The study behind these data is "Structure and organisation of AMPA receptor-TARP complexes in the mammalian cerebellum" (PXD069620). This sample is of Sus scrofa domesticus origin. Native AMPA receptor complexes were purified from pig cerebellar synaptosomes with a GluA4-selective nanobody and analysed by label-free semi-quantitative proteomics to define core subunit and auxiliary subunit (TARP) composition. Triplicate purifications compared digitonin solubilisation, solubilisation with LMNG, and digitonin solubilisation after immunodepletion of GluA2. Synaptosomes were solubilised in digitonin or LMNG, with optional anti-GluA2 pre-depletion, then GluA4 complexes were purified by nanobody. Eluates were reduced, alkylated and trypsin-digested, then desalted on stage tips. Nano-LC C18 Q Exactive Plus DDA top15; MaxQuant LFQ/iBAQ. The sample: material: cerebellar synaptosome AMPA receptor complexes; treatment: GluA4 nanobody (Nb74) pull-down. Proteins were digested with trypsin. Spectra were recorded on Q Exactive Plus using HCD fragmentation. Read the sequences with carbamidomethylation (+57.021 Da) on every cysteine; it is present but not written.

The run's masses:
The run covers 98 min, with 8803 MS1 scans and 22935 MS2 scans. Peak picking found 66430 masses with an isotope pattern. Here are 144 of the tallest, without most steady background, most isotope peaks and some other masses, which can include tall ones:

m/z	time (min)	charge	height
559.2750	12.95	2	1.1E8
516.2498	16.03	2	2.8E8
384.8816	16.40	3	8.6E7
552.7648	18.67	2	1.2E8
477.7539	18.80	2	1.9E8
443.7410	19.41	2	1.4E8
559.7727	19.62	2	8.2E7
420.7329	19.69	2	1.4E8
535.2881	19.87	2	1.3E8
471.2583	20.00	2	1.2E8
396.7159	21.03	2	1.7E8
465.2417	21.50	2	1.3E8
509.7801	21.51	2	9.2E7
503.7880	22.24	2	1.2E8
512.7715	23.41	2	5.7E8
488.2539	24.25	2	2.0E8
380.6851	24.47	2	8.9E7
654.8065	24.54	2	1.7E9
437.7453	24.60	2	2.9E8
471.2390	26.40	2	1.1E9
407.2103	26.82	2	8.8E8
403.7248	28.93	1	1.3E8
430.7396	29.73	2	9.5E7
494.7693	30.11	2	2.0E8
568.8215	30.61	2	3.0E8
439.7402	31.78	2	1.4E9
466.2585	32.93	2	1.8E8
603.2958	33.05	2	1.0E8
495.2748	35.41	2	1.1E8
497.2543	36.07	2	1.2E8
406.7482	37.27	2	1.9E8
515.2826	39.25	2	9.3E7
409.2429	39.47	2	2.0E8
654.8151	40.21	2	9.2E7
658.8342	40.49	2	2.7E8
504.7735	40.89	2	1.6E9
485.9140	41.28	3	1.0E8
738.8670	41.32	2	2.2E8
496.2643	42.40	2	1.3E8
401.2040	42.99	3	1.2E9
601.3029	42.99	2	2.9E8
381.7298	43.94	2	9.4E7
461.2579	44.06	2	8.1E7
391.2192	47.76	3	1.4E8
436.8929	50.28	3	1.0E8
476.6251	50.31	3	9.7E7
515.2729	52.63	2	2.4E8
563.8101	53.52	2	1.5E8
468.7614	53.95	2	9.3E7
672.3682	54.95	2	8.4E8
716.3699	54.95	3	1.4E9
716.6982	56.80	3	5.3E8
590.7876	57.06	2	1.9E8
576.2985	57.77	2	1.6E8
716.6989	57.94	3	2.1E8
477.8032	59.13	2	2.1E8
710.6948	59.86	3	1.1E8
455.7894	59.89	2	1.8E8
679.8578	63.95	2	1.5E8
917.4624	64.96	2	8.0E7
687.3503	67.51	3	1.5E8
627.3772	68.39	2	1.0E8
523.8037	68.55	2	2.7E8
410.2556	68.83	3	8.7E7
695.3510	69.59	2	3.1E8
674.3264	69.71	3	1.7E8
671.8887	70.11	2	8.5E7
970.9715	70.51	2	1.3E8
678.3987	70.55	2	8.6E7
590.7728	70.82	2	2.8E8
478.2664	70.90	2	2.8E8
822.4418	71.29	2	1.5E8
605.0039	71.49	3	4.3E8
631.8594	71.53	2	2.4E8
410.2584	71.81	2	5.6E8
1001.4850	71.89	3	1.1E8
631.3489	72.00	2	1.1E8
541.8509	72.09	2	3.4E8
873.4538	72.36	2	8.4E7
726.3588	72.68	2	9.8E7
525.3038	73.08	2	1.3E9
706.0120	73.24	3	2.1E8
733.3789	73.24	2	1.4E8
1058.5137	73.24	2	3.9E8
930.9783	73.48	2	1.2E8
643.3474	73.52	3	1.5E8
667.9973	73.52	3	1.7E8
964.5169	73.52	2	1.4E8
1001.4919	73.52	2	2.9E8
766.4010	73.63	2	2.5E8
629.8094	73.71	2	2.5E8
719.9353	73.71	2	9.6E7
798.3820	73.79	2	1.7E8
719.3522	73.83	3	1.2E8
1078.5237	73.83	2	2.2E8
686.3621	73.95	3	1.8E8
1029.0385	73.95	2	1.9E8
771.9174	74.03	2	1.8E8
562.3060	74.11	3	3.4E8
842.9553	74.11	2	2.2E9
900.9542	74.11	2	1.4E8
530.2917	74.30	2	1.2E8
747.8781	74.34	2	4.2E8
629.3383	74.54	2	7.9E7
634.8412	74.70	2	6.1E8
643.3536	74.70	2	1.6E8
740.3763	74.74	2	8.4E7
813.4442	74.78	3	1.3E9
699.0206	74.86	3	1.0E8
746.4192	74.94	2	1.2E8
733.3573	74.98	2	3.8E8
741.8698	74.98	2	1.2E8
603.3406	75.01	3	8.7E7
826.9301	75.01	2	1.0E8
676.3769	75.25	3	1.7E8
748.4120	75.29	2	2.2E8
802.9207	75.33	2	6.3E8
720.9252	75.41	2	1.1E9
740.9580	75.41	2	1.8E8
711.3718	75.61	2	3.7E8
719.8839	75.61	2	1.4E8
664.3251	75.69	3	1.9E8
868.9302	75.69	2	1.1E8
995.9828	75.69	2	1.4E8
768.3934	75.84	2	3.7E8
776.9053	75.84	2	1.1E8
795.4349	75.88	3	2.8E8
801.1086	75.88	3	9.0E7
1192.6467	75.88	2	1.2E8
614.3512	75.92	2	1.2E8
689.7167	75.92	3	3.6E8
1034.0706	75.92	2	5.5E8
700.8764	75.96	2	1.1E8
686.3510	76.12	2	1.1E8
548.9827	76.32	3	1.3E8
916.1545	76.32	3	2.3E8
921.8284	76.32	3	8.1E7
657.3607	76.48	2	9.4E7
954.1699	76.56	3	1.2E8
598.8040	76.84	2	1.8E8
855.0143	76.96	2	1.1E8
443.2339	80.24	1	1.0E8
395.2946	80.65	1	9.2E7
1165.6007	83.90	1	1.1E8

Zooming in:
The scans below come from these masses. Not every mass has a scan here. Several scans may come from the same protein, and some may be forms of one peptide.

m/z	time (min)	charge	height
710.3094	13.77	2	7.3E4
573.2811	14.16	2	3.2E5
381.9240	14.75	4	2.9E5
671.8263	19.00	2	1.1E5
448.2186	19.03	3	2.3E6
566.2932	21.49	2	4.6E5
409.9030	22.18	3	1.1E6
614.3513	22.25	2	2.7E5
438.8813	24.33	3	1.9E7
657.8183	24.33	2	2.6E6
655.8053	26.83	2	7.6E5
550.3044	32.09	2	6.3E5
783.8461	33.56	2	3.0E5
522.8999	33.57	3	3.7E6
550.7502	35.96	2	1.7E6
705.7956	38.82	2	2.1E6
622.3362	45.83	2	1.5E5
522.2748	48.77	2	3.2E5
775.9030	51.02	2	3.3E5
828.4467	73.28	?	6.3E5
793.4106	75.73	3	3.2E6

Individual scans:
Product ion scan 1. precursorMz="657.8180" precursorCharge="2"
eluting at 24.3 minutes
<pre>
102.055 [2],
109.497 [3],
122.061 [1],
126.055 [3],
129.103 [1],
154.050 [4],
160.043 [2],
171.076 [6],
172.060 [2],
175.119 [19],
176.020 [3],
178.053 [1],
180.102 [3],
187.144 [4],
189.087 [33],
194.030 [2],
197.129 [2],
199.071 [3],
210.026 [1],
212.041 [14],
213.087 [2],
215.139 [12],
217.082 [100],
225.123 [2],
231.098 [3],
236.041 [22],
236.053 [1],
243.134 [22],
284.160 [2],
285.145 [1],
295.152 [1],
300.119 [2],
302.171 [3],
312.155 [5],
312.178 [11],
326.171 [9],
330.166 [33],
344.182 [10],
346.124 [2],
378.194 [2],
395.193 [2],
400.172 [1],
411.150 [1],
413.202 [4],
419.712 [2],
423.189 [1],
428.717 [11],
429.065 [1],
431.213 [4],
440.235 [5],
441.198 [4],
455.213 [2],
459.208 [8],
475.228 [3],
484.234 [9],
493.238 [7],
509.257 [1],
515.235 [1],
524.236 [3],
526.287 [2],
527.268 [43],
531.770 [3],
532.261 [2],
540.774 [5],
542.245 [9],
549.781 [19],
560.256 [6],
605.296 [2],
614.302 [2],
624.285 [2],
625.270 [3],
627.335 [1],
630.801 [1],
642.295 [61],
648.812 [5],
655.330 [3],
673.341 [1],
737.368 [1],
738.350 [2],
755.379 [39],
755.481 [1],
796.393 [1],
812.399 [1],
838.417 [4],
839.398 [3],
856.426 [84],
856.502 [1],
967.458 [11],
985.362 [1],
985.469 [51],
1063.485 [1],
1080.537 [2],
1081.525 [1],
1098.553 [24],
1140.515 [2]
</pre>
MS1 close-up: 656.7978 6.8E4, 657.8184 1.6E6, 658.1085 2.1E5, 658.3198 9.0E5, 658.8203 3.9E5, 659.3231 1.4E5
Fragment assignments:
y1 +R 175.119
y2 +H 312.178
y3 +Q 440.235
y4 +S 527.268
y5 +D 642.295
y6 +I 755.379
y6²⁺ 378.194
y7 +T 856.426
y7²⁺ 428.717
y8 +E 985.469
y8²⁺ 493.238
y9 +L 1098.553
y9²⁺ 549.781
y10²⁺ +E 614.302
b2 +SE 217.082
b3 +L 330.166
b4 +E 459.208
b5 +T 560.256
b6 +I 673.341
b10 1140.515
y2-NH3 295.152
y4-H2O 509.257
y5-H2O 624.285
y5-NH3 625.270
y6-H2O 737.368
y6-NH3 738.350
y7-H2O 838.417
y7-NH3 839.398
y7-H2O²⁺ 419.712
y8-H2O 967.458
y8-H2O²⁺ 484.234
y9-H2O 1080.537
y9-NH3 1081.525
y9-H2O²⁺ 540.774
y10-H2O²⁺ 605.296
b2-H2O 199.071
b3-H2O 312.155
b4-H2O 441.198
b5-H2O 542.245
b6-H2O 655.330
a2 189.087
a3 302.171
a4 431.213
a5 532.261
parent-H2O²⁺ 648.812
internal TI-CO 187.144
internal TI-H2O 197.129
internal ET-H2O 213.087
internal TI 215.139
internal EL-H2O 225.123
internal ET 231.098
internal EL 243.134
internal LET-H2O 326.171
internal LET 344.182
E immonium 102.055
Best candidate: SELETIDSQHR (0.99)
From: Amino acid transporter (A0A8D0YP25)

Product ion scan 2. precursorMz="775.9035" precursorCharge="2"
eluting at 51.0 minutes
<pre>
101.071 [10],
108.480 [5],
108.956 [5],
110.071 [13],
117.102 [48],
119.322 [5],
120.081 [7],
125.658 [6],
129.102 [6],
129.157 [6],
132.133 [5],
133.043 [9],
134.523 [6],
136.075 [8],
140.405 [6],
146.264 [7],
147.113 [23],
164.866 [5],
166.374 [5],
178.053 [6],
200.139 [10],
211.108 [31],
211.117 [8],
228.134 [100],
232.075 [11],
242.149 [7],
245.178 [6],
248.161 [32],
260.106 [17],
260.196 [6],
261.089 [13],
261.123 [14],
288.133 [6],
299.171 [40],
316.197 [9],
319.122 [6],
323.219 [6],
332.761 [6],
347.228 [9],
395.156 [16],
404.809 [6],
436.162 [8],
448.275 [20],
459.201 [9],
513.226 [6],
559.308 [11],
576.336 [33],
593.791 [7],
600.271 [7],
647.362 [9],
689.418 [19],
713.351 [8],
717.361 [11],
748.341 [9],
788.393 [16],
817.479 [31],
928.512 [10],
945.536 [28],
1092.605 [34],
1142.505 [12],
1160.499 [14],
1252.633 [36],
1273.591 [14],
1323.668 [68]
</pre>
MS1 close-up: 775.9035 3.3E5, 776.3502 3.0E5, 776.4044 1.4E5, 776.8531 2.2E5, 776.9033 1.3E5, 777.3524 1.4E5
Fragment assignments:
y1 +K 147.113
y2 +T 248.161
y3 +V 347.228
y4 +T 448.275
y5 +Q 576.336
y6 +I 689.418
y7 +Q 817.479
y8 +Q 945.536
y9 +F 1092.605
y10 +C 1252.633
y11 +A 1323.668
b2 +VQ 228.134
b3 +A 299.171
b4 +C 459.201
y1-H2O 129.102
y5-NH3 559.308
y8-NH3 928.512
y12-H2O²⁺ 717.361
b2-NH3 211.108
a2 200.139
internal AC 232.075
internal QI 242.149
internal CFQ 436.162
Q immonium 101.071
F immonium 120.081
C(cam) immonium 133.043
Best candidate: VQACFQQIQTVTK (0.99)
From: Amino acid transporter (A0A8D0YP25)

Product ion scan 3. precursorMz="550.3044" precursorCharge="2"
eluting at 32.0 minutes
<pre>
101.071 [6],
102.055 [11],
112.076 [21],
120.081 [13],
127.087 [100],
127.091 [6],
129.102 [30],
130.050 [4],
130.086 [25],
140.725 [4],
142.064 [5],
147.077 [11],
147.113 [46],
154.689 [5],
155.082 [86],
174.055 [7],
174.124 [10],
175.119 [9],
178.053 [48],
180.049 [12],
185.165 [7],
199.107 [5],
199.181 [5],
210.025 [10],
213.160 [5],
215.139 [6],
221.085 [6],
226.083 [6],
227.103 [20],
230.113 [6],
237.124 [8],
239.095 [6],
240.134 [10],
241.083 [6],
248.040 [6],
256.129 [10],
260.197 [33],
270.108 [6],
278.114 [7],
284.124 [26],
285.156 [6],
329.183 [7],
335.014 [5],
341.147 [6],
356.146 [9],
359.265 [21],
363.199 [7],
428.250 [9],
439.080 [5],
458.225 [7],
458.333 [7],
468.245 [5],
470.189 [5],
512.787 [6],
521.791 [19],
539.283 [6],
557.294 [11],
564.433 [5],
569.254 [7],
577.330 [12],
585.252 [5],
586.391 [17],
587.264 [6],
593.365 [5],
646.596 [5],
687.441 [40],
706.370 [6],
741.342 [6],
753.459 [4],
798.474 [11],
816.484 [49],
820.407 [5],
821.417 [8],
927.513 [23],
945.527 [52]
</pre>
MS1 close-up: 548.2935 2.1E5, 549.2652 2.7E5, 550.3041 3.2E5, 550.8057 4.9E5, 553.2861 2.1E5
Fragment assignments:
y1 +K 147.113
y2 +I 260.197
y3 +V 359.265
y4 +V 458.333
y5 +Q 586.391
y6 +T 687.441
y7 +E 816.484
y8 +E 945.527
y9²⁺ +P 521.791
b2 +GP 155.082
b3 +E 284.124
b7 741.342
y1-H2O 129.102
y1-NH3 130.086
y7-H2O 798.474
y8-H2O 927.513
y9-H2O²⁺ 512.787
a2 127.087
a3 256.129
internal VI-CO 185.165
internal PE-CO 199.107
internal VI 213.160
internal PE 227.103
internal TQ 230.113
internal TQV 329.183
internal PEE 356.146
internal TQVV 428.250
internal ETQV 458.225
internal PEETQ 585.252
Q immonium 101.071
E immonium 102.055
Best candidate: GPEETQVVIK (0.99)
From: Amino acid transporter (A0A8D0YP25)

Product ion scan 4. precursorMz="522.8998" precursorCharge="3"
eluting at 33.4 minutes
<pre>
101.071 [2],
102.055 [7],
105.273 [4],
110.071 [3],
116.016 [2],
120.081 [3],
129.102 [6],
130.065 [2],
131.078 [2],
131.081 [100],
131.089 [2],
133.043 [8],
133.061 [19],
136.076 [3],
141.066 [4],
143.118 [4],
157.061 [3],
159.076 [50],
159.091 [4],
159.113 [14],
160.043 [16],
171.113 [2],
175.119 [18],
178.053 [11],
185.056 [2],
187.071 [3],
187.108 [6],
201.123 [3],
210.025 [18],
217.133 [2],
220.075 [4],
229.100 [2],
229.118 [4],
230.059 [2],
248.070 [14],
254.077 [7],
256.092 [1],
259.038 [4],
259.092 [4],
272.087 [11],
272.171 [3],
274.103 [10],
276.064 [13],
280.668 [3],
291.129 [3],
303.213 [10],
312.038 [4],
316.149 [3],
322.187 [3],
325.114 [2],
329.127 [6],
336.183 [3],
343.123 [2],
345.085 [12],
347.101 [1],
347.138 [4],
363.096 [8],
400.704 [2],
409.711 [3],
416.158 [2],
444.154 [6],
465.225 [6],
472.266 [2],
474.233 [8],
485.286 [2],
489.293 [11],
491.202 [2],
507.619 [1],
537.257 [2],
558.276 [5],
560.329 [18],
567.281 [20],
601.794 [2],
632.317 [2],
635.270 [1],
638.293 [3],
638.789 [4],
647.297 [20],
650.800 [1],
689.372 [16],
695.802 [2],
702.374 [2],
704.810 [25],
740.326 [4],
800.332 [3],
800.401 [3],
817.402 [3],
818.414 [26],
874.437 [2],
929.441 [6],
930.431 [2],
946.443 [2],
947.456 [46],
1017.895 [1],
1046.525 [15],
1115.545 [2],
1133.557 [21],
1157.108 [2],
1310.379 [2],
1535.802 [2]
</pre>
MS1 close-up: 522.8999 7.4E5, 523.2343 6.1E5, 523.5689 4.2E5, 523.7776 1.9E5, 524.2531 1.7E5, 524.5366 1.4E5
Fragment assignments:
y1 +R 175.119
y2 +K 303.213
y3 +W 489.293
y4 +A 560.329
y4²⁺ 280.668
y5 +E 689.372
y6 +E 818.414
y6²⁺ 409.711
y7 +E 947.456
y7²⁺ 474.233
y8 +V 1046.525
y9 +S 1133.557
y9²⁺ 567.281
y10²⁺ +C 647.297
y11²⁺ +D 704.810
y12²⁺ +A 740.326
b2 +SA 159.076
b3 +D 274.103
y3-NH3 472.266
y5-H2O²⁺ 336.183
y6-H2O 800.401
y6-H2O²⁺ 400.704
y7-H2O 929.441
y7-NH3 930.431
y7-H2O²⁺ 465.225
y9-H2O 1115.545
y9-H2O²⁺ 558.276
y10-H2O²⁺ 638.293
y10-NH3²⁺ 638.789
y11-H2O²⁺ 695.802
b2-H2O 141.066
b3-H2O 256.092
a2 131.081
internal SV-CO 159.113
internal AD 187.071
internal SV 187.108
internal VE-CO 201.123
internal CS-CO 220.075
internal VE 229.118
internal CS-H2O 230.059
internal CS 248.070
internal EE 259.092
internal DC 276.064
internal SVE 316.149
internal CSV-H2O 329.127
internal DCS-H2O 345.085
internal ADC 347.101
internal CSV 347.138
internal DCS 363.096
E immonium 102.055
C(cam) immonium 133.043
W immonium 159.091
Best candidate: SADCSVEEEAWKR (0.99)
From: Amino acid transporter (A0A8D0YP25)

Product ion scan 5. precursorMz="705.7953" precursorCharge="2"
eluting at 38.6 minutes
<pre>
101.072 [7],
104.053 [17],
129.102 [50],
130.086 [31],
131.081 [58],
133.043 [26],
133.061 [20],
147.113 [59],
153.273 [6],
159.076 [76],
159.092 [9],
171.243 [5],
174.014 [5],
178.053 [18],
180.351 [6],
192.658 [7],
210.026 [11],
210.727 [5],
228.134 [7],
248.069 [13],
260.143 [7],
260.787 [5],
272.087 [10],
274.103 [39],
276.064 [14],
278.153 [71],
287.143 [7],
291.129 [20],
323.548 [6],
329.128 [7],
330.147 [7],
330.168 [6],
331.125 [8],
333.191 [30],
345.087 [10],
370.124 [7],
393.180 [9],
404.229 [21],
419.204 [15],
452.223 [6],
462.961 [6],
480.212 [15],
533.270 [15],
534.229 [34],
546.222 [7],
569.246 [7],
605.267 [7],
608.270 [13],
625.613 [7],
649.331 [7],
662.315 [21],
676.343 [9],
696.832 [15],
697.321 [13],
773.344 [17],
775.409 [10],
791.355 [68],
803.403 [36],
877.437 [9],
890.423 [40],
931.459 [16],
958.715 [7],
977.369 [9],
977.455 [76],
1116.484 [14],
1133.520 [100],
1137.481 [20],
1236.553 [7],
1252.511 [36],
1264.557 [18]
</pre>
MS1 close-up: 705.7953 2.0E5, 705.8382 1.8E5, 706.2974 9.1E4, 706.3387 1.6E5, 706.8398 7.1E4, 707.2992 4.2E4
Against scan 4, this peptide measures about 156.10 Da lighter. Recurring here: scan 4's b2 and b3. Moved by the same mass: scan 4's y2 to 147.113 (y1 here), y3 to 333.191 (y2 here), y4 to 404.229 (y3 here), y5 to 533.270 (y4 here), y6 to 662.315 (y5 here).
Fragment assignments:
y1 +K 147.113
y2 +W 333.191
y3 +A 404.229
y4 +E 533.270
y5 +E 662.315
y6 +E 791.355
y7 +V 890.423
y8 +S 977.455
y9 +C 1137.481
y9²⁺ 569.246
y10 +D 1252.511
b2 +SA 159.076
b3 +D 274.103
y1-H2O 129.102
y1-NH3 130.086
y6-H2O 773.344
a2 131.081
internal CS 248.069
internal DC 276.064
C(cam) immonium 133.043
W immonium 159.092
Best candidate: SADCSVEEEAWK (0.99)
From: Amino acid transporter (A0A8D0YP25)
Further peaks fit a co-eluting peptide: RFDDAVVQSDMK [z=2] - y2 278.153, y3 393.180, b3 419.204, y4 480.212, b4 534.229, b5 605.267, y5 608.270, b7 803.403, y8 877.437, b8 931.459, b10 1133.520, b11 1264.557

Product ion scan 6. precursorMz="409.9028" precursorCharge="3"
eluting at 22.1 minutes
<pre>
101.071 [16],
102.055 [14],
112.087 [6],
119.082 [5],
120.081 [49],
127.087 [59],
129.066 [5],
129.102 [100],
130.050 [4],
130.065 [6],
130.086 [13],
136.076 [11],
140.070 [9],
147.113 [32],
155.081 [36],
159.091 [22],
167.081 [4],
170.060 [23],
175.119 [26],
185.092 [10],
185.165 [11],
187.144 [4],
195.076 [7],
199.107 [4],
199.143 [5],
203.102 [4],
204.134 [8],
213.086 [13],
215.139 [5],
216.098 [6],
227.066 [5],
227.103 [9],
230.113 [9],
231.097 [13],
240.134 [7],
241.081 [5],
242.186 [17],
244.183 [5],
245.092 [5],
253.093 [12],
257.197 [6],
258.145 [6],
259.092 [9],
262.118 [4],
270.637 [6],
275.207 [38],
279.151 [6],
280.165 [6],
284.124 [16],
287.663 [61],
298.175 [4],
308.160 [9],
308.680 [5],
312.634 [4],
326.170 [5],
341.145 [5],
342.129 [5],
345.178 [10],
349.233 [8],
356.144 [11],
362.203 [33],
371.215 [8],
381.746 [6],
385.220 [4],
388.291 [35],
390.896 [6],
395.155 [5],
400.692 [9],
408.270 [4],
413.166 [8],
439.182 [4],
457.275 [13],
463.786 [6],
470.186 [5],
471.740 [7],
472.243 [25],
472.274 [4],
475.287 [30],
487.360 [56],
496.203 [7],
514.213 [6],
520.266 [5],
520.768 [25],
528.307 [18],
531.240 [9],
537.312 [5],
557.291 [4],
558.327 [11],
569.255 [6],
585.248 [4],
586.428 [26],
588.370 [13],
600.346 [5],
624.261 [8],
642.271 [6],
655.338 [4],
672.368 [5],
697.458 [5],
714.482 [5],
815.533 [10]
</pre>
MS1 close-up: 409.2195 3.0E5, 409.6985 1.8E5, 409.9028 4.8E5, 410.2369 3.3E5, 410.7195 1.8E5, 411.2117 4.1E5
Compared with scan 3, the neutral mass is about 128.09 Da heavier. Shared peaks include scan 3's b2, b3 and y1. Shifted by that mass: scan 3's y2 to 388.291 (y3 here), y3 to 487.360 (y4 here), y4 to 586.428 (y5 here), y5 to 714.482 (y6 here), y6 to 815.533 (y7 here).
Fragment assignments:
y1 +K 147.113
y2 +K 275.207
y3 +I 388.291
y4 +V 487.360
y4²⁺ 244.183
y5 +V 586.428
y6 +Q 714.482
y7 +T 815.533
y7²⁺ 408.270
y9²⁺ +EE 537.312
y10³⁺ +P 390.896
b2 +GP 155.081
b3 +E 284.124
b4 +E 413.166
b5 +T 514.213
b6 +Q 642.271
y1-H2O 129.102
y1-NH3 130.086
y2-H2O 257.197
y6-NH3 697.458
y6-NH3²⁺ 349.233
y8-H2O²⁺ 463.786
y9-H2O²⁺ 528.307
b4-H2O 395.155
b5-H2O 496.203
b6-H2O 624.261
a2 127.087
internal PEE 356.144
internal PEETQ 585.248
Q immonium 101.071
E immonium 102.055
Best candidate: GPEETQVVIKK (0.99)
From: Amino acid transporter (A0A8D0YP25)

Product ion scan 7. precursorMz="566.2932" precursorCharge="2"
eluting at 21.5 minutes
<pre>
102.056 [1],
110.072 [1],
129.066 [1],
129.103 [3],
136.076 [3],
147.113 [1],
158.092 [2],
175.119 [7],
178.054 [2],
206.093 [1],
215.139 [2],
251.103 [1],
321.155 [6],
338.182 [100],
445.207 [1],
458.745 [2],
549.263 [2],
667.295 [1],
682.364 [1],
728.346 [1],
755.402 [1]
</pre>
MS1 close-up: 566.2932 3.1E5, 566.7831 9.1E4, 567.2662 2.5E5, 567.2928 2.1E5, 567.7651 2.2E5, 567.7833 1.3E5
Fragment assignments:
y1 +R 175.119
b3 +HSL 338.182
y1-NH3 158.092
y2-NH3 321.155
H immonium 110.072
Y immonium 136.076
Best candidate: HSLWGRGYR (0.45); alternatively other (0.55)
From: Opalin (OPALIN, A0A4X1UFV0), if the peptide is right

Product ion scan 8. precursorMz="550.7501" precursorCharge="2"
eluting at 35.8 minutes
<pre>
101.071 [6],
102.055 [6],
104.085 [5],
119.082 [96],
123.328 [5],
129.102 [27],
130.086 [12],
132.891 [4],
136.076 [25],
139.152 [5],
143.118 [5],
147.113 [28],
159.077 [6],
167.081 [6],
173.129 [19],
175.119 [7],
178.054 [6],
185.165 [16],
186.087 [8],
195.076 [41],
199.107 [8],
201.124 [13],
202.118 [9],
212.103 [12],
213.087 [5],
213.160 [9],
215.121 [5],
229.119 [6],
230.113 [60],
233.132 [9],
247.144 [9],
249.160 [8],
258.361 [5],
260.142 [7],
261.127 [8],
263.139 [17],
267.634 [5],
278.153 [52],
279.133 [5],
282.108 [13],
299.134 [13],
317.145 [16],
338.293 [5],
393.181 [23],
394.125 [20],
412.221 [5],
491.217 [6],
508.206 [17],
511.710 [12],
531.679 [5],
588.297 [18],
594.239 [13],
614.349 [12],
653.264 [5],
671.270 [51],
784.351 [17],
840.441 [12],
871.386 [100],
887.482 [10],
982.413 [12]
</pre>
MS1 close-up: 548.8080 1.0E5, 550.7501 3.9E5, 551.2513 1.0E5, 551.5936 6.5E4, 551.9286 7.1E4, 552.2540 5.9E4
Fragment assignments:
y1 +K 147.113
y2 +M 278.153
y3 +D 393.181
y4 +D 508.206
y5 +Y 671.270
y6 +I 784.351
y7 +S 871.386
b2 +TQ 230.113
b3 +S 317.145
y1-H2O 129.102
y1-NH3 130.086
y2-H2O 260.142
y2-NH3 261.127
y5-H2O 653.264
y8-NH3 982.413
y8-H2O²⁺ 491.217
b2-H2O 212.103
b2-NH3 213.087
b3-H2O 299.134
b4-H2O 412.221
a2 202.118
internal SI-CO 173.129
internal SI 201.124
internal YDD 394.125
Q immonium 101.071
Y immonium 136.076
Best candidate: TQSIYDDMK (0.99)
From: Amino acid transporter (A0A8D0YP25)

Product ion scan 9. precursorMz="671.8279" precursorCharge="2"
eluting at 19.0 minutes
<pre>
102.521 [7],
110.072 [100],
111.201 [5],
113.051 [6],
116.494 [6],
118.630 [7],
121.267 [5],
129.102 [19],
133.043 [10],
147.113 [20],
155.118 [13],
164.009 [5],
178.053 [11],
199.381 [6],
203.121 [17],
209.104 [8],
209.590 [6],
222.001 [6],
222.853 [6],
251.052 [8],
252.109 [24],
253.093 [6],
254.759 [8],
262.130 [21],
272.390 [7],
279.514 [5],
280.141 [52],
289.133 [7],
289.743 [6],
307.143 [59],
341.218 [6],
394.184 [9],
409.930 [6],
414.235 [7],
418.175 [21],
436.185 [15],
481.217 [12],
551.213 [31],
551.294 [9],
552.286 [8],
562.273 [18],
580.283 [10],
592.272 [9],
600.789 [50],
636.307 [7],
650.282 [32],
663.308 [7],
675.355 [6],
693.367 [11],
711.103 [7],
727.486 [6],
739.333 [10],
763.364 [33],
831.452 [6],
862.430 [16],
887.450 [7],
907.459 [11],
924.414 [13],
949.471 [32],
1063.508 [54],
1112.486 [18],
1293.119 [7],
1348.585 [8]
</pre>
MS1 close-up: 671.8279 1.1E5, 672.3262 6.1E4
Fragment assignments:
y1 +K 147.113
y2 +C 307.143
y3 +E 436.185
y4 +D 551.213
y5 +V 650.282
y6 +I 763.364
y7 +V 862.430
y8 +S 949.471
y9 +N 1063.508
y10²⁺ +H 600.789
y11²⁺ +A 636.307
b3 +AAH 280.141
b4 +N 394.184
b5 +S 481.217
b6 +V 580.283
b7 +I 693.367
b9 +VD 907.459
y1-H2O 129.102
y2-H2O 289.133
y3-H2O 418.175
y10-NH3²⁺ 592.272
b3-H2O 262.130
b6-H2O 562.273
b7-H2O 675.355
a6 552.286
parent-NH3²⁺ 663.308
internal AH 209.104
internal HN 252.109
internal NSVI 414.235
H immonium 110.072
C(cam) immonium 133.043
Best candidate: AAHNSVIVDECK (0.99)
From: Amino acid transporter (A0A8D0YP25)

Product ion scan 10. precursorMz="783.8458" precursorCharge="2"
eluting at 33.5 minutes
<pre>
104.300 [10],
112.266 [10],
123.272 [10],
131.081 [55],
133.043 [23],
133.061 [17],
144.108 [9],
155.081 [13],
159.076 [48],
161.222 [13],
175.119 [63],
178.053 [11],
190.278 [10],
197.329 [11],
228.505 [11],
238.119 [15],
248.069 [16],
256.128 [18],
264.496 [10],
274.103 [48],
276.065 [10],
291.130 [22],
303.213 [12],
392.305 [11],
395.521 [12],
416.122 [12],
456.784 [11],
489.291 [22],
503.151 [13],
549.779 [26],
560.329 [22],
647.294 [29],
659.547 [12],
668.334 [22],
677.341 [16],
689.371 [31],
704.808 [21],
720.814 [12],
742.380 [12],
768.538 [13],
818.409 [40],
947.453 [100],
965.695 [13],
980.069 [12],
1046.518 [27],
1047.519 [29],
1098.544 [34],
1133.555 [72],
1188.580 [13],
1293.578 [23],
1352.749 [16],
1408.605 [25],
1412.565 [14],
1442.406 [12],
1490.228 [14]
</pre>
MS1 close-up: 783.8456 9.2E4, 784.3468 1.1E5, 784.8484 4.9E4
The same neutral mass as scan 4, in a different charge state and at about the same time. The peaks in common include scan 4's y4, y5, y6, y7, y8, y9, y10²⁺ and y11²⁺.
Fragment assignments:
y1 +R 175.119
y2 +K 303.213
y3 +W 489.291
y4 +A 560.329
y5 +E 689.371
y6 +E 818.409
y7 +E 947.453
y8 +V 1046.518
y9 +S 1133.555
y10 +C 1293.578
y10²⁺ 647.294
y11 +D 1408.605
y11²⁺ 704.808
b2 +SA 159.076
b3 +D 274.103
b4-H2O 416.122
b5-H2O 503.151
a2 131.081
internal CS 248.069
internal DC 276.065
C(cam) immonium 133.043
y8+i 1047.519
Best candidate: SADCSVEEEAWKR (0.99)
From: Amino acid transporter (A0A8D0YP25)

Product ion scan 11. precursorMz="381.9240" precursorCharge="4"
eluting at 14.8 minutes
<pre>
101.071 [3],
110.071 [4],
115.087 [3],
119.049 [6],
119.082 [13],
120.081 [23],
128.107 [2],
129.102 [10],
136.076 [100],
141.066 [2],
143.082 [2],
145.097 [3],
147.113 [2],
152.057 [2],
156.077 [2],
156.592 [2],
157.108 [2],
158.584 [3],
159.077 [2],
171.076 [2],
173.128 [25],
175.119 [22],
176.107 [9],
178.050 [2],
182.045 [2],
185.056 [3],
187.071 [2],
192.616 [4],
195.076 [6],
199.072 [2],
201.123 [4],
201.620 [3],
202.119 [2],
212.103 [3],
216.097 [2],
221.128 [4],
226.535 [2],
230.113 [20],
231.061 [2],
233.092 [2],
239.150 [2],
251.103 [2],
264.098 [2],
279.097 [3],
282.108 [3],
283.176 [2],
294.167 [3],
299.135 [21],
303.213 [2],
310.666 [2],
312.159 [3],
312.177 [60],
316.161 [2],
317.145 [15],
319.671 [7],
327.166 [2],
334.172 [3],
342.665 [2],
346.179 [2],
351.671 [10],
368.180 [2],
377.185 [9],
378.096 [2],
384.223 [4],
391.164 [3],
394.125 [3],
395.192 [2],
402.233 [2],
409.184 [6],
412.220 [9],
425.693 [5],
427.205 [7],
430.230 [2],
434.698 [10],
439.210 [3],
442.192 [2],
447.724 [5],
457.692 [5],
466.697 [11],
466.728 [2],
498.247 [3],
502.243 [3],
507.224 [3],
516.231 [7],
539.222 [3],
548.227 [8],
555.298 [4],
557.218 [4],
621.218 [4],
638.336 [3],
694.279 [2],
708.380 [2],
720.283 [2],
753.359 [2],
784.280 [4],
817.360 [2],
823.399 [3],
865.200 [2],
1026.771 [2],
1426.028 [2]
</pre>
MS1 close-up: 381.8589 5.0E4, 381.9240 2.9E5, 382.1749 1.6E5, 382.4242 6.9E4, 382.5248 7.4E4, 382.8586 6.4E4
Compared with scan 8, the neutral mass is about 424.18 Da heavier. The peaks in common include scan 8's b2 and b3. Moved by the same mass: scan 8's y3 to 817.360 (y6 here).
Fragment assignments:
y1 +R 175.119
y2 +H 312.177
y2²⁺ 156.592
y3 +N(deam) 427.205
y4 +K 555.298
y5²⁺ +M(ox) 351.671
y6 +D 817.360
y6²⁺ 409.184
y7²⁺ +D 466.697
y8²⁺ +Y 548.227
b2 +TQ 230.113
b3 +S 317.145
b4 +I 430.230
y1-H2O 157.108
y2-H2O 294.167
y5-CH4SO 638.336
y5-CH4SO²⁺ 319.671
y6-CH4SO 753.359
y6-CH4SO²⁺ 377.185
y7-CH4SO²⁺ 434.698
y7-H2O²⁺ 457.692
y8-CH4SO²⁺ 516.231
y8-H2O²⁺ 539.222
b2-H2O 212.103
b3-H2O 299.135
b4-H2O 412.220
a2 202.119
a4 402.233
internal SI-CO 173.128
internal SI 201.123
internal QS 216.097
internal DD 231.061
internal YD-CO 251.103
internal YD 279.097
internal DDM(ox) 378.096
internal DM(ox)K 391.164
internal YDD 394.125
Q immonium 101.071
H immonium 110.071
Y immonium 136.076
Best candidate: TQSIYDDM(ox)KN(deam)HR (0.99)
From: Amino acid transporter (A0A8D0YP25)

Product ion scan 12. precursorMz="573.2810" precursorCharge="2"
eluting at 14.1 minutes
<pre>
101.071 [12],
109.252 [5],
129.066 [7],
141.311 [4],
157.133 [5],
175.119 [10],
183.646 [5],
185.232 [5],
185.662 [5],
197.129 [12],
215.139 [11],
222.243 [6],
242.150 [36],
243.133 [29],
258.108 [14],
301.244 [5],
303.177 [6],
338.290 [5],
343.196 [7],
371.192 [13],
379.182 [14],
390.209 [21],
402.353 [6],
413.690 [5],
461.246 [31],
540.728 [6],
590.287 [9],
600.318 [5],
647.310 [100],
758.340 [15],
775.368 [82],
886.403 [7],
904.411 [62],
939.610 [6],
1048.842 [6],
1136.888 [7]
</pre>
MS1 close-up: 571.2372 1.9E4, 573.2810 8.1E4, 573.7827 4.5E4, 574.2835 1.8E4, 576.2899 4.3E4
Fragment assignments:
y1 +R 175.119
y2 +Q 303.177
y3 +S 390.209
y4 +A 461.246
y5 +E 590.287
y6 +G 647.310
y7 +Q 775.368
y8 +E 904.411
b2 +GA 129.066
b3 +L 242.150
b4 +E 371.192
y7-NH3 758.340
y7-H2O²⁺ 379.182
y8-H2O 886.403
a2 101.071
a4 343.196
internal LE-CO 215.139
internal LE 243.133
internal EQ 258.108
Best candidate: GALEQGEASQR (0.99)
From: Pre-B-cell leukemia homeobox interacting protein 1 (PBXIP1, A0A0B8RTE0)

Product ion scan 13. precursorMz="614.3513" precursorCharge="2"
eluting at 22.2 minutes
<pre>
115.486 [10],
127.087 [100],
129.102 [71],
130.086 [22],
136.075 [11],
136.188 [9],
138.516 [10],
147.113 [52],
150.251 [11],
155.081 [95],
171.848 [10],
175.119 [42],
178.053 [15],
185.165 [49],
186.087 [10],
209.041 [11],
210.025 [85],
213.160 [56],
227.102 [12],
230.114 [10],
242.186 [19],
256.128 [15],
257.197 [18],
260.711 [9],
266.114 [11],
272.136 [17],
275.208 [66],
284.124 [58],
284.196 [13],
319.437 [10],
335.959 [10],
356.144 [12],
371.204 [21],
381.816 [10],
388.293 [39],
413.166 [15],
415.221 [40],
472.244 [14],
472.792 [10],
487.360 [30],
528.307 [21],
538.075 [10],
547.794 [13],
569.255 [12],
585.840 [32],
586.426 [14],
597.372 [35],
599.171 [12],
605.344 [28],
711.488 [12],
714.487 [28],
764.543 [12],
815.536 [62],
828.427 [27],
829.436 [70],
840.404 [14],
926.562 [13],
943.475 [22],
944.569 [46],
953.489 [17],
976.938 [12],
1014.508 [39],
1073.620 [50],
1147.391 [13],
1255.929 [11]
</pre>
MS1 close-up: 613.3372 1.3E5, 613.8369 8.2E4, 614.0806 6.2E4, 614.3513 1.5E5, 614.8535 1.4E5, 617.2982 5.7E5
The same neutral mass as scan 6, in a different charge state and at about the same time. The peaks in common include that scan's b4, y1, y2, y3, y4, y5, y6 and y7.
Fragment assignments:
y1 +K 147.113
y2 +K 275.208
y3 +I 388.293
y4 +V 487.360
y5 +V 586.426
y6 +Q 714.487
y7 +T 815.536
y8 +E 944.569
y8²⁺ 472.792
y9 +E 1073.620
y10²⁺ +P 585.840
b2 +GP 155.081
b3 +E 284.124
b4 +E 413.166
b8 840.404
b9 +I 953.489
y1-H2O 129.102
y1-NH3 130.086
y2-H2O 257.197
y8-H2O 926.562
y9-H2O²⁺ 528.307
b3-H2O 266.114
a2 127.087
a3 256.128
parent-H2O²⁺ 605.344
internal VI-CO 185.165
internal VI 213.160
internal PE 227.102
internal TQ 230.114
internal IK 242.186
internal PEE 356.144
Best candidate: GPEETQVVIKK (0.99)
From: Amino acid transporter (A0A8D0YP25)

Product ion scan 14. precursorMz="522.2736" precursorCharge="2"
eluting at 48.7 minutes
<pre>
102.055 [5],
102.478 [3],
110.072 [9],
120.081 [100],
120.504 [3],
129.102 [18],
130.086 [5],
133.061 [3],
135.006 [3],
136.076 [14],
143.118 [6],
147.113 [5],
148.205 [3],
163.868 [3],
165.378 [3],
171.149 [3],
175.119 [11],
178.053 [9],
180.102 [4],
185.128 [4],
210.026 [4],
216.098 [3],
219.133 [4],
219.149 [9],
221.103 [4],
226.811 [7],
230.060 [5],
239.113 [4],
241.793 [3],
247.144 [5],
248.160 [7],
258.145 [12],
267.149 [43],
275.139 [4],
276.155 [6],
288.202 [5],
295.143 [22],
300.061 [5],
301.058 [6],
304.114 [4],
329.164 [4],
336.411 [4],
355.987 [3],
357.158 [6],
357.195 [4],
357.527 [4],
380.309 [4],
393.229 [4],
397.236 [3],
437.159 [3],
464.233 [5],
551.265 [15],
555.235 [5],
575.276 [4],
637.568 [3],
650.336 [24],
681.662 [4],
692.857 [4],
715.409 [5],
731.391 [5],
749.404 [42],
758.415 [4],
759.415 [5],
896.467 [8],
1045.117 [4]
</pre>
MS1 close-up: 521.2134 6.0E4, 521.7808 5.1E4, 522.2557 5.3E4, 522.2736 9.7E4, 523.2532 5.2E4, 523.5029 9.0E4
Fragment assignments:
y1 +K 147.113
y2 +T 248.160
y4 +SE 464.233
y5 +S 551.265
y6 +V 650.336
y7 +V 749.404
y8 +F 896.467
b2 +FF 295.143
y1-H2O 129.102
y1-NH3 130.086
y7-H2O 731.391
a2 267.149
internal FV-CO 219.149
internal FV 247.144
internal SSE 304.114
E immonium 102.055
F immonium 120.081
Best candidate: FFVVSSETK (0.99)
From: Basigin (BSG, A0A0B8RT65)

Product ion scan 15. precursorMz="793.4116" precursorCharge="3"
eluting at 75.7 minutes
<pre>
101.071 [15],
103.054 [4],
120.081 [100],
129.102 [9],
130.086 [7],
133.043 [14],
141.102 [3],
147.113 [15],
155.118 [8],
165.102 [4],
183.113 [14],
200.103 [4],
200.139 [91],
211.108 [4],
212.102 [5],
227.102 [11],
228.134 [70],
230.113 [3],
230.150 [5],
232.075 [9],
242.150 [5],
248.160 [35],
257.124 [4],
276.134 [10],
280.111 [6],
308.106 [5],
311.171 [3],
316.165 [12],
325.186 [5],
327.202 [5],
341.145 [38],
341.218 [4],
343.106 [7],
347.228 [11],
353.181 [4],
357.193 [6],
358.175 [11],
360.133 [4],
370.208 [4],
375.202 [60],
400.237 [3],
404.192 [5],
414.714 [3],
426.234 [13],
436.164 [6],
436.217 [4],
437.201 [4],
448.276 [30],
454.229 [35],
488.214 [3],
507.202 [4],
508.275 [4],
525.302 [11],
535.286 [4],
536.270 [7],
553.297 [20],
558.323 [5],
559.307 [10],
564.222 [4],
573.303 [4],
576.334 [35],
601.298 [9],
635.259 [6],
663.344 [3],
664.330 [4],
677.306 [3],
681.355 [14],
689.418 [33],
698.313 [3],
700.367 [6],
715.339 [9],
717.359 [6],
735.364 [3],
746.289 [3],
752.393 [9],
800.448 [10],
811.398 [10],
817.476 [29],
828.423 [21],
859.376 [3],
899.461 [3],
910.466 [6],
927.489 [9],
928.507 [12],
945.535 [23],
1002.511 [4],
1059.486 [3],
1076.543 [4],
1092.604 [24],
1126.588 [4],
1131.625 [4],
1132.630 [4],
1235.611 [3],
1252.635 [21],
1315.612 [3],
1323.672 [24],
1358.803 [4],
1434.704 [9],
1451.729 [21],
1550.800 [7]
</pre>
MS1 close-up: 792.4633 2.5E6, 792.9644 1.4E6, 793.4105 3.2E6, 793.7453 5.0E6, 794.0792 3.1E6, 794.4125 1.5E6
Compared with scan 2, this peptide measures about 827.42 Da heavier. Recurring here: that scan's y4, y5, y6, y7, y8, y9, y10 and y11. Moved by the same mass: that scan's b3 to 1126.588 (b10 here).
Fragment assignments:
y1 +K 147.113
y2 +T 248.160
y3 +V 347.228
y4 +T 448.276
y5 +Q 576.334
y6 +I 689.418
y7 +Q 817.476
y8 +Q 945.535
y9 +F 1092.604
y10 +C 1252.635
y11 +A 1323.672
y12 +Q 1451.729
y13 +V 1550.800
y17²⁺ 1002.511
b2 +NL 228.134
b3 +F 375.202
b5 +PE 601.298
b6 +N 715.339
b7 +L 828.423
b8 +V 927.489
b10 +QA 1126.588
y1-H2O 129.102
y1-NH3 130.086
y2-H2O 230.150
y5-H2O 558.323
y5-NH3 559.307
y7-NH3 800.448
y7-H2O²⁺ 400.237
y8-NH3 928.507
y10-NH3 1235.611
y12-NH3 1434.704
y12-H2O²⁺ 717.359
b2-NH3 211.108
b3-H2O 357.193
b3-NH3 358.175
b6-NH3 698.313
b7-NH3 811.398
b8-NH3 910.466
a2 200.139
a5 573.303
internal QA 200.103
internal QT-H2O 212.102
internal PE 227.102
internal QT 230.113
internal AC 232.075
internal QI 242.150
internal QQ 257.124
internal FQ 276.134
internal CF-CO 280.111
internal CF 308.106
internal NLV 327.202
internal PEN 341.145
internal LVQ 341.218
internal QAC 360.133
internal QQI 370.208
internal FQQ 404.192
internal CFQ 436.164
internal PENL 454.229
internal FPEN 488.214
internal QACF 507.202
internal PENLV 553.297
internal CFQQ 564.222
internal PENLVQ 681.355
Q immonium 101.071
F immonium 120.081
C(cam) immonium 133.043
Best candidate: NLFPENLVQACFQQIQTVTK (0.99)
From: Amino acid transporter (A0A8D0YP25)

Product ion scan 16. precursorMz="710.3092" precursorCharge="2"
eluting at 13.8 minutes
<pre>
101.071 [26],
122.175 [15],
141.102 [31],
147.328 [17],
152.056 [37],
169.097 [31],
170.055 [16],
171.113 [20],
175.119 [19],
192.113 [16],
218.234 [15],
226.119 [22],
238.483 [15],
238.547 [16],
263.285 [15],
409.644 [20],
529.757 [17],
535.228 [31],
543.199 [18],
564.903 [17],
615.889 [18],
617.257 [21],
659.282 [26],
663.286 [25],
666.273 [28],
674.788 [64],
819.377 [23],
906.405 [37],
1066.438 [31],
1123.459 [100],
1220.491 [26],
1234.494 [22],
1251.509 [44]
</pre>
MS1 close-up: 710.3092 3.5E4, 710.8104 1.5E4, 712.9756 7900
Fragment assignments:
y1 +R 175.119
y4 +ECA 535.228
y5 +Q 663.286
y7 +GV 819.377
y8 +S 906.405
y9 +C 1066.438
y10 +G 1123.459
y11 +Q 1251.509
y12²⁺ +P 674.788
b2 +AP 169.097
y11-NH3 1234.494
y11-H2O²⁺ 617.257
y12-NH3²⁺ 666.273
a2 141.102
internal PQ 226.119
Q immonium 101.071
Best candidate: APQGCSGVQECAR (0.99)
From: Pre-B-cell leukemia homeobox interacting protein 1 (PBXIP1, A0A0B8RTE0)

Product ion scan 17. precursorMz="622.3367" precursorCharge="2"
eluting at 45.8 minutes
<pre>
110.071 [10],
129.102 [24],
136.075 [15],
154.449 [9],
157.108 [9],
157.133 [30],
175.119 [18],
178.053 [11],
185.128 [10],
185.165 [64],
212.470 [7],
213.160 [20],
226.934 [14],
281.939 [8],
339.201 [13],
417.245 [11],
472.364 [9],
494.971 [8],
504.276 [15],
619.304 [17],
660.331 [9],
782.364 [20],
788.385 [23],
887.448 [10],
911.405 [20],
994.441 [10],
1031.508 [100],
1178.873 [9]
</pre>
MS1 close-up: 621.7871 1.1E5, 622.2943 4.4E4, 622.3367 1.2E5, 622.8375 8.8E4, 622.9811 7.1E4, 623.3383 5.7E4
Fragment assignments:
y1 +R 175.119
y3 +LE 417.245
y5 +QD 660.331
y6 +Q 788.385
y7 +V 887.448
y9 +GS 1031.508
b2 +VL 213.160
y1-H2O 157.108
b4-H2O 339.201
a2 185.165
Best candidate: VLGSVQQDLER (0.99)
From: Pre-B-cell leukemia homeobox interacting protein 1 (PBXIP1, A0A0B8RTE0)

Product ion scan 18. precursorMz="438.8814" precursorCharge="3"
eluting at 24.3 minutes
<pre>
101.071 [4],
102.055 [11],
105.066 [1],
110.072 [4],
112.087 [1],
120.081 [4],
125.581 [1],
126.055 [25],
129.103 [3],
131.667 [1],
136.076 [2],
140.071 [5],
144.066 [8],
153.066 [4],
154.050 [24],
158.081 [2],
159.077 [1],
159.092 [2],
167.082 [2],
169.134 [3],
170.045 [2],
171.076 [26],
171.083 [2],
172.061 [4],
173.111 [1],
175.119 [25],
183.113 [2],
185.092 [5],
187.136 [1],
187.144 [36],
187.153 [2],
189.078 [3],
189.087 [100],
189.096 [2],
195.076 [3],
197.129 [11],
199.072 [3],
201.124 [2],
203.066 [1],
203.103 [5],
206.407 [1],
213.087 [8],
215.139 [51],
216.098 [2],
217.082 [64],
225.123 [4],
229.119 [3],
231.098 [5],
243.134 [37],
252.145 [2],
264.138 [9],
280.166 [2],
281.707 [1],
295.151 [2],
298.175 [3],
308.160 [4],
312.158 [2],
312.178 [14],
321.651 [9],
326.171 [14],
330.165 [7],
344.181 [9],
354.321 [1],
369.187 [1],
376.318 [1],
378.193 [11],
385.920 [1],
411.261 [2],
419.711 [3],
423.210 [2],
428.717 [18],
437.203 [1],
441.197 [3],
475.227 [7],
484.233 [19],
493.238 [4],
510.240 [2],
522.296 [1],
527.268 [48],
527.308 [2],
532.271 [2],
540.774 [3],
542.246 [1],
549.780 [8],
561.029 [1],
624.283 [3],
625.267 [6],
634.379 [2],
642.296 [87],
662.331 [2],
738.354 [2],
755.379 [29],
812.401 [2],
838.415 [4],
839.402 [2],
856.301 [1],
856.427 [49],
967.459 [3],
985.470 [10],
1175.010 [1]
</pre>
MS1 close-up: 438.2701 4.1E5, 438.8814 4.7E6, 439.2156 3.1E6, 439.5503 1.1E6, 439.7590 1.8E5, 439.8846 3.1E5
The same neutral mass as scan 1, at another charge and at about the same time. Recurring here: scan 1's y5, y6, y6²⁺, y7, y7²⁺, y8, y8²⁺ and y9²⁺.
Fragment assignments:
y1 +R 175.119
y2 +H 312.178
y4 +SQ 527.268
y4²⁺ 264.138
y5 +D 642.296
y5²⁺ 321.651
y6 +I 755.379
y6²⁺ 378.193
y7 +T 856.427
y7²⁺ 428.717
y8 +E 985.470
y8²⁺ 493.238
y9²⁺ +L 549.780
b2 +SE 217.082
b3 +L 330.165
y2-NH3 295.151
y3-NH3 423.210
y4-NH3 510.240
y5-H2O 624.283
y5-NH3 625.267
y6-NH3 738.354
y6-H2O²⁺ 369.187
y7-H2O 838.415
y7-NH3 839.402
y7-H2O²⁺ 419.711
y8-H2O 967.459
y8-H2O²⁺ 484.233
y9-H2O²⁺ 540.774
b2-H2O 199.072
b3-H2O 312.158
b4-H2O 441.197
b5-H2O 542.246
a2 189.087
internal TI-CO 187.144
internal TI-H2O 197.129
internal ID-CO 201.124
internal DS 203.066
internal ET-CO 203.103
internal ET-H2O 213.087
internal TI 215.139
internal SQ 216.098
internal EL-H2O 225.123
internal ID 229.119
internal ET 231.098
internal EL 243.134
internal LET-H2O 326.171
internal LET 344.181
Q immonium 101.071
E immonium 102.055
H immonium 110.072
R-NH3 immonium 112.087
Best candidate: SELETIDSQHR (0.99)
From: Amino acid transporter (A0A8D0YP25)

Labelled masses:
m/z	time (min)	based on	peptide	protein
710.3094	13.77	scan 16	APQGCSGVQECAR	PBXIP1
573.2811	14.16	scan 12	GALEQGEASQR	PBXIP1
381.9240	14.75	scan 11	TQSIYDDM(ox)KN(deam)HR	Amino acid transporter (A0A8D0YP25)
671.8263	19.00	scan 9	AAHNSVIVDECK	Amino acid transporter (A0A8D0YP25)
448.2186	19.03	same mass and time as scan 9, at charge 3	AAHNSVIVDECK	Amino acid transporter (A0A8D0YP25)
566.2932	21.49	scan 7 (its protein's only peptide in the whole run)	HSLWGRGYR (only a guess)	OPALIN, if the peptide is right (rests on one peptide)
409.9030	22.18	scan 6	GPEETQVVIKK	Amino acid transporter (A0A8D0YP25)
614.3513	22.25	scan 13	GPEETQVVIKK	Amino acid transporter (A0A8D0YP25)
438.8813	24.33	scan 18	SELETIDSQHR	Amino acid transporter (A0A8D0YP25)
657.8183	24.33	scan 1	SELETIDSQHR	Amino acid transporter (A0A8D0YP25)
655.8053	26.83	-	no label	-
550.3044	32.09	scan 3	GPEETQVVIK	Amino acid transporter (A0A8D0YP25)
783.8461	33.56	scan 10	SADCSVEEEAWKR	Amino acid transporter (A0A8D0YP25)
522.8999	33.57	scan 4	SADCSVEEEAWKR	Amino acid transporter (A0A8D0YP25)
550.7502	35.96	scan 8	TQSIYDDMK	Amino acid transporter (A0A8D0YP25)
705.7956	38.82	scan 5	SADCSVEEEAWK	Amino acid transporter (A0A8D0YP25)
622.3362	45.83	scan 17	VLGSVQQDLER	PBXIP1
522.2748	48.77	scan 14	FFVVSSETK	BSG
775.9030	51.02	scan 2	VQACFQQIQTVTK	Amino acid transporter (A0A8D0YP25)
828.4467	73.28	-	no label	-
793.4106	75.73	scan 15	NLFPENLVQACFQQIQTVTK	Amino acid transporter (A0A8D0YP25)

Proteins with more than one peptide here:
- Scans 1, 2, 3, 4, 5, 6, 8, 9, 10, 11, 13, 15 and 18: 10 peptides of Amino acid transporter (A0A8D0YP25). These scans cover residues 174-193, 222-232, 497-507, 517-528, 538-549 and 558-570 of its 572 residues.
- Scans 12, 16 and 17: 3 peptides of Pre-B-cell leukemia homeobox interacting protein 1 (PBXIP1, A0A0B8RTE0). These scans cover residues 321-331, 417-427 and 589-601 of its 732 residues.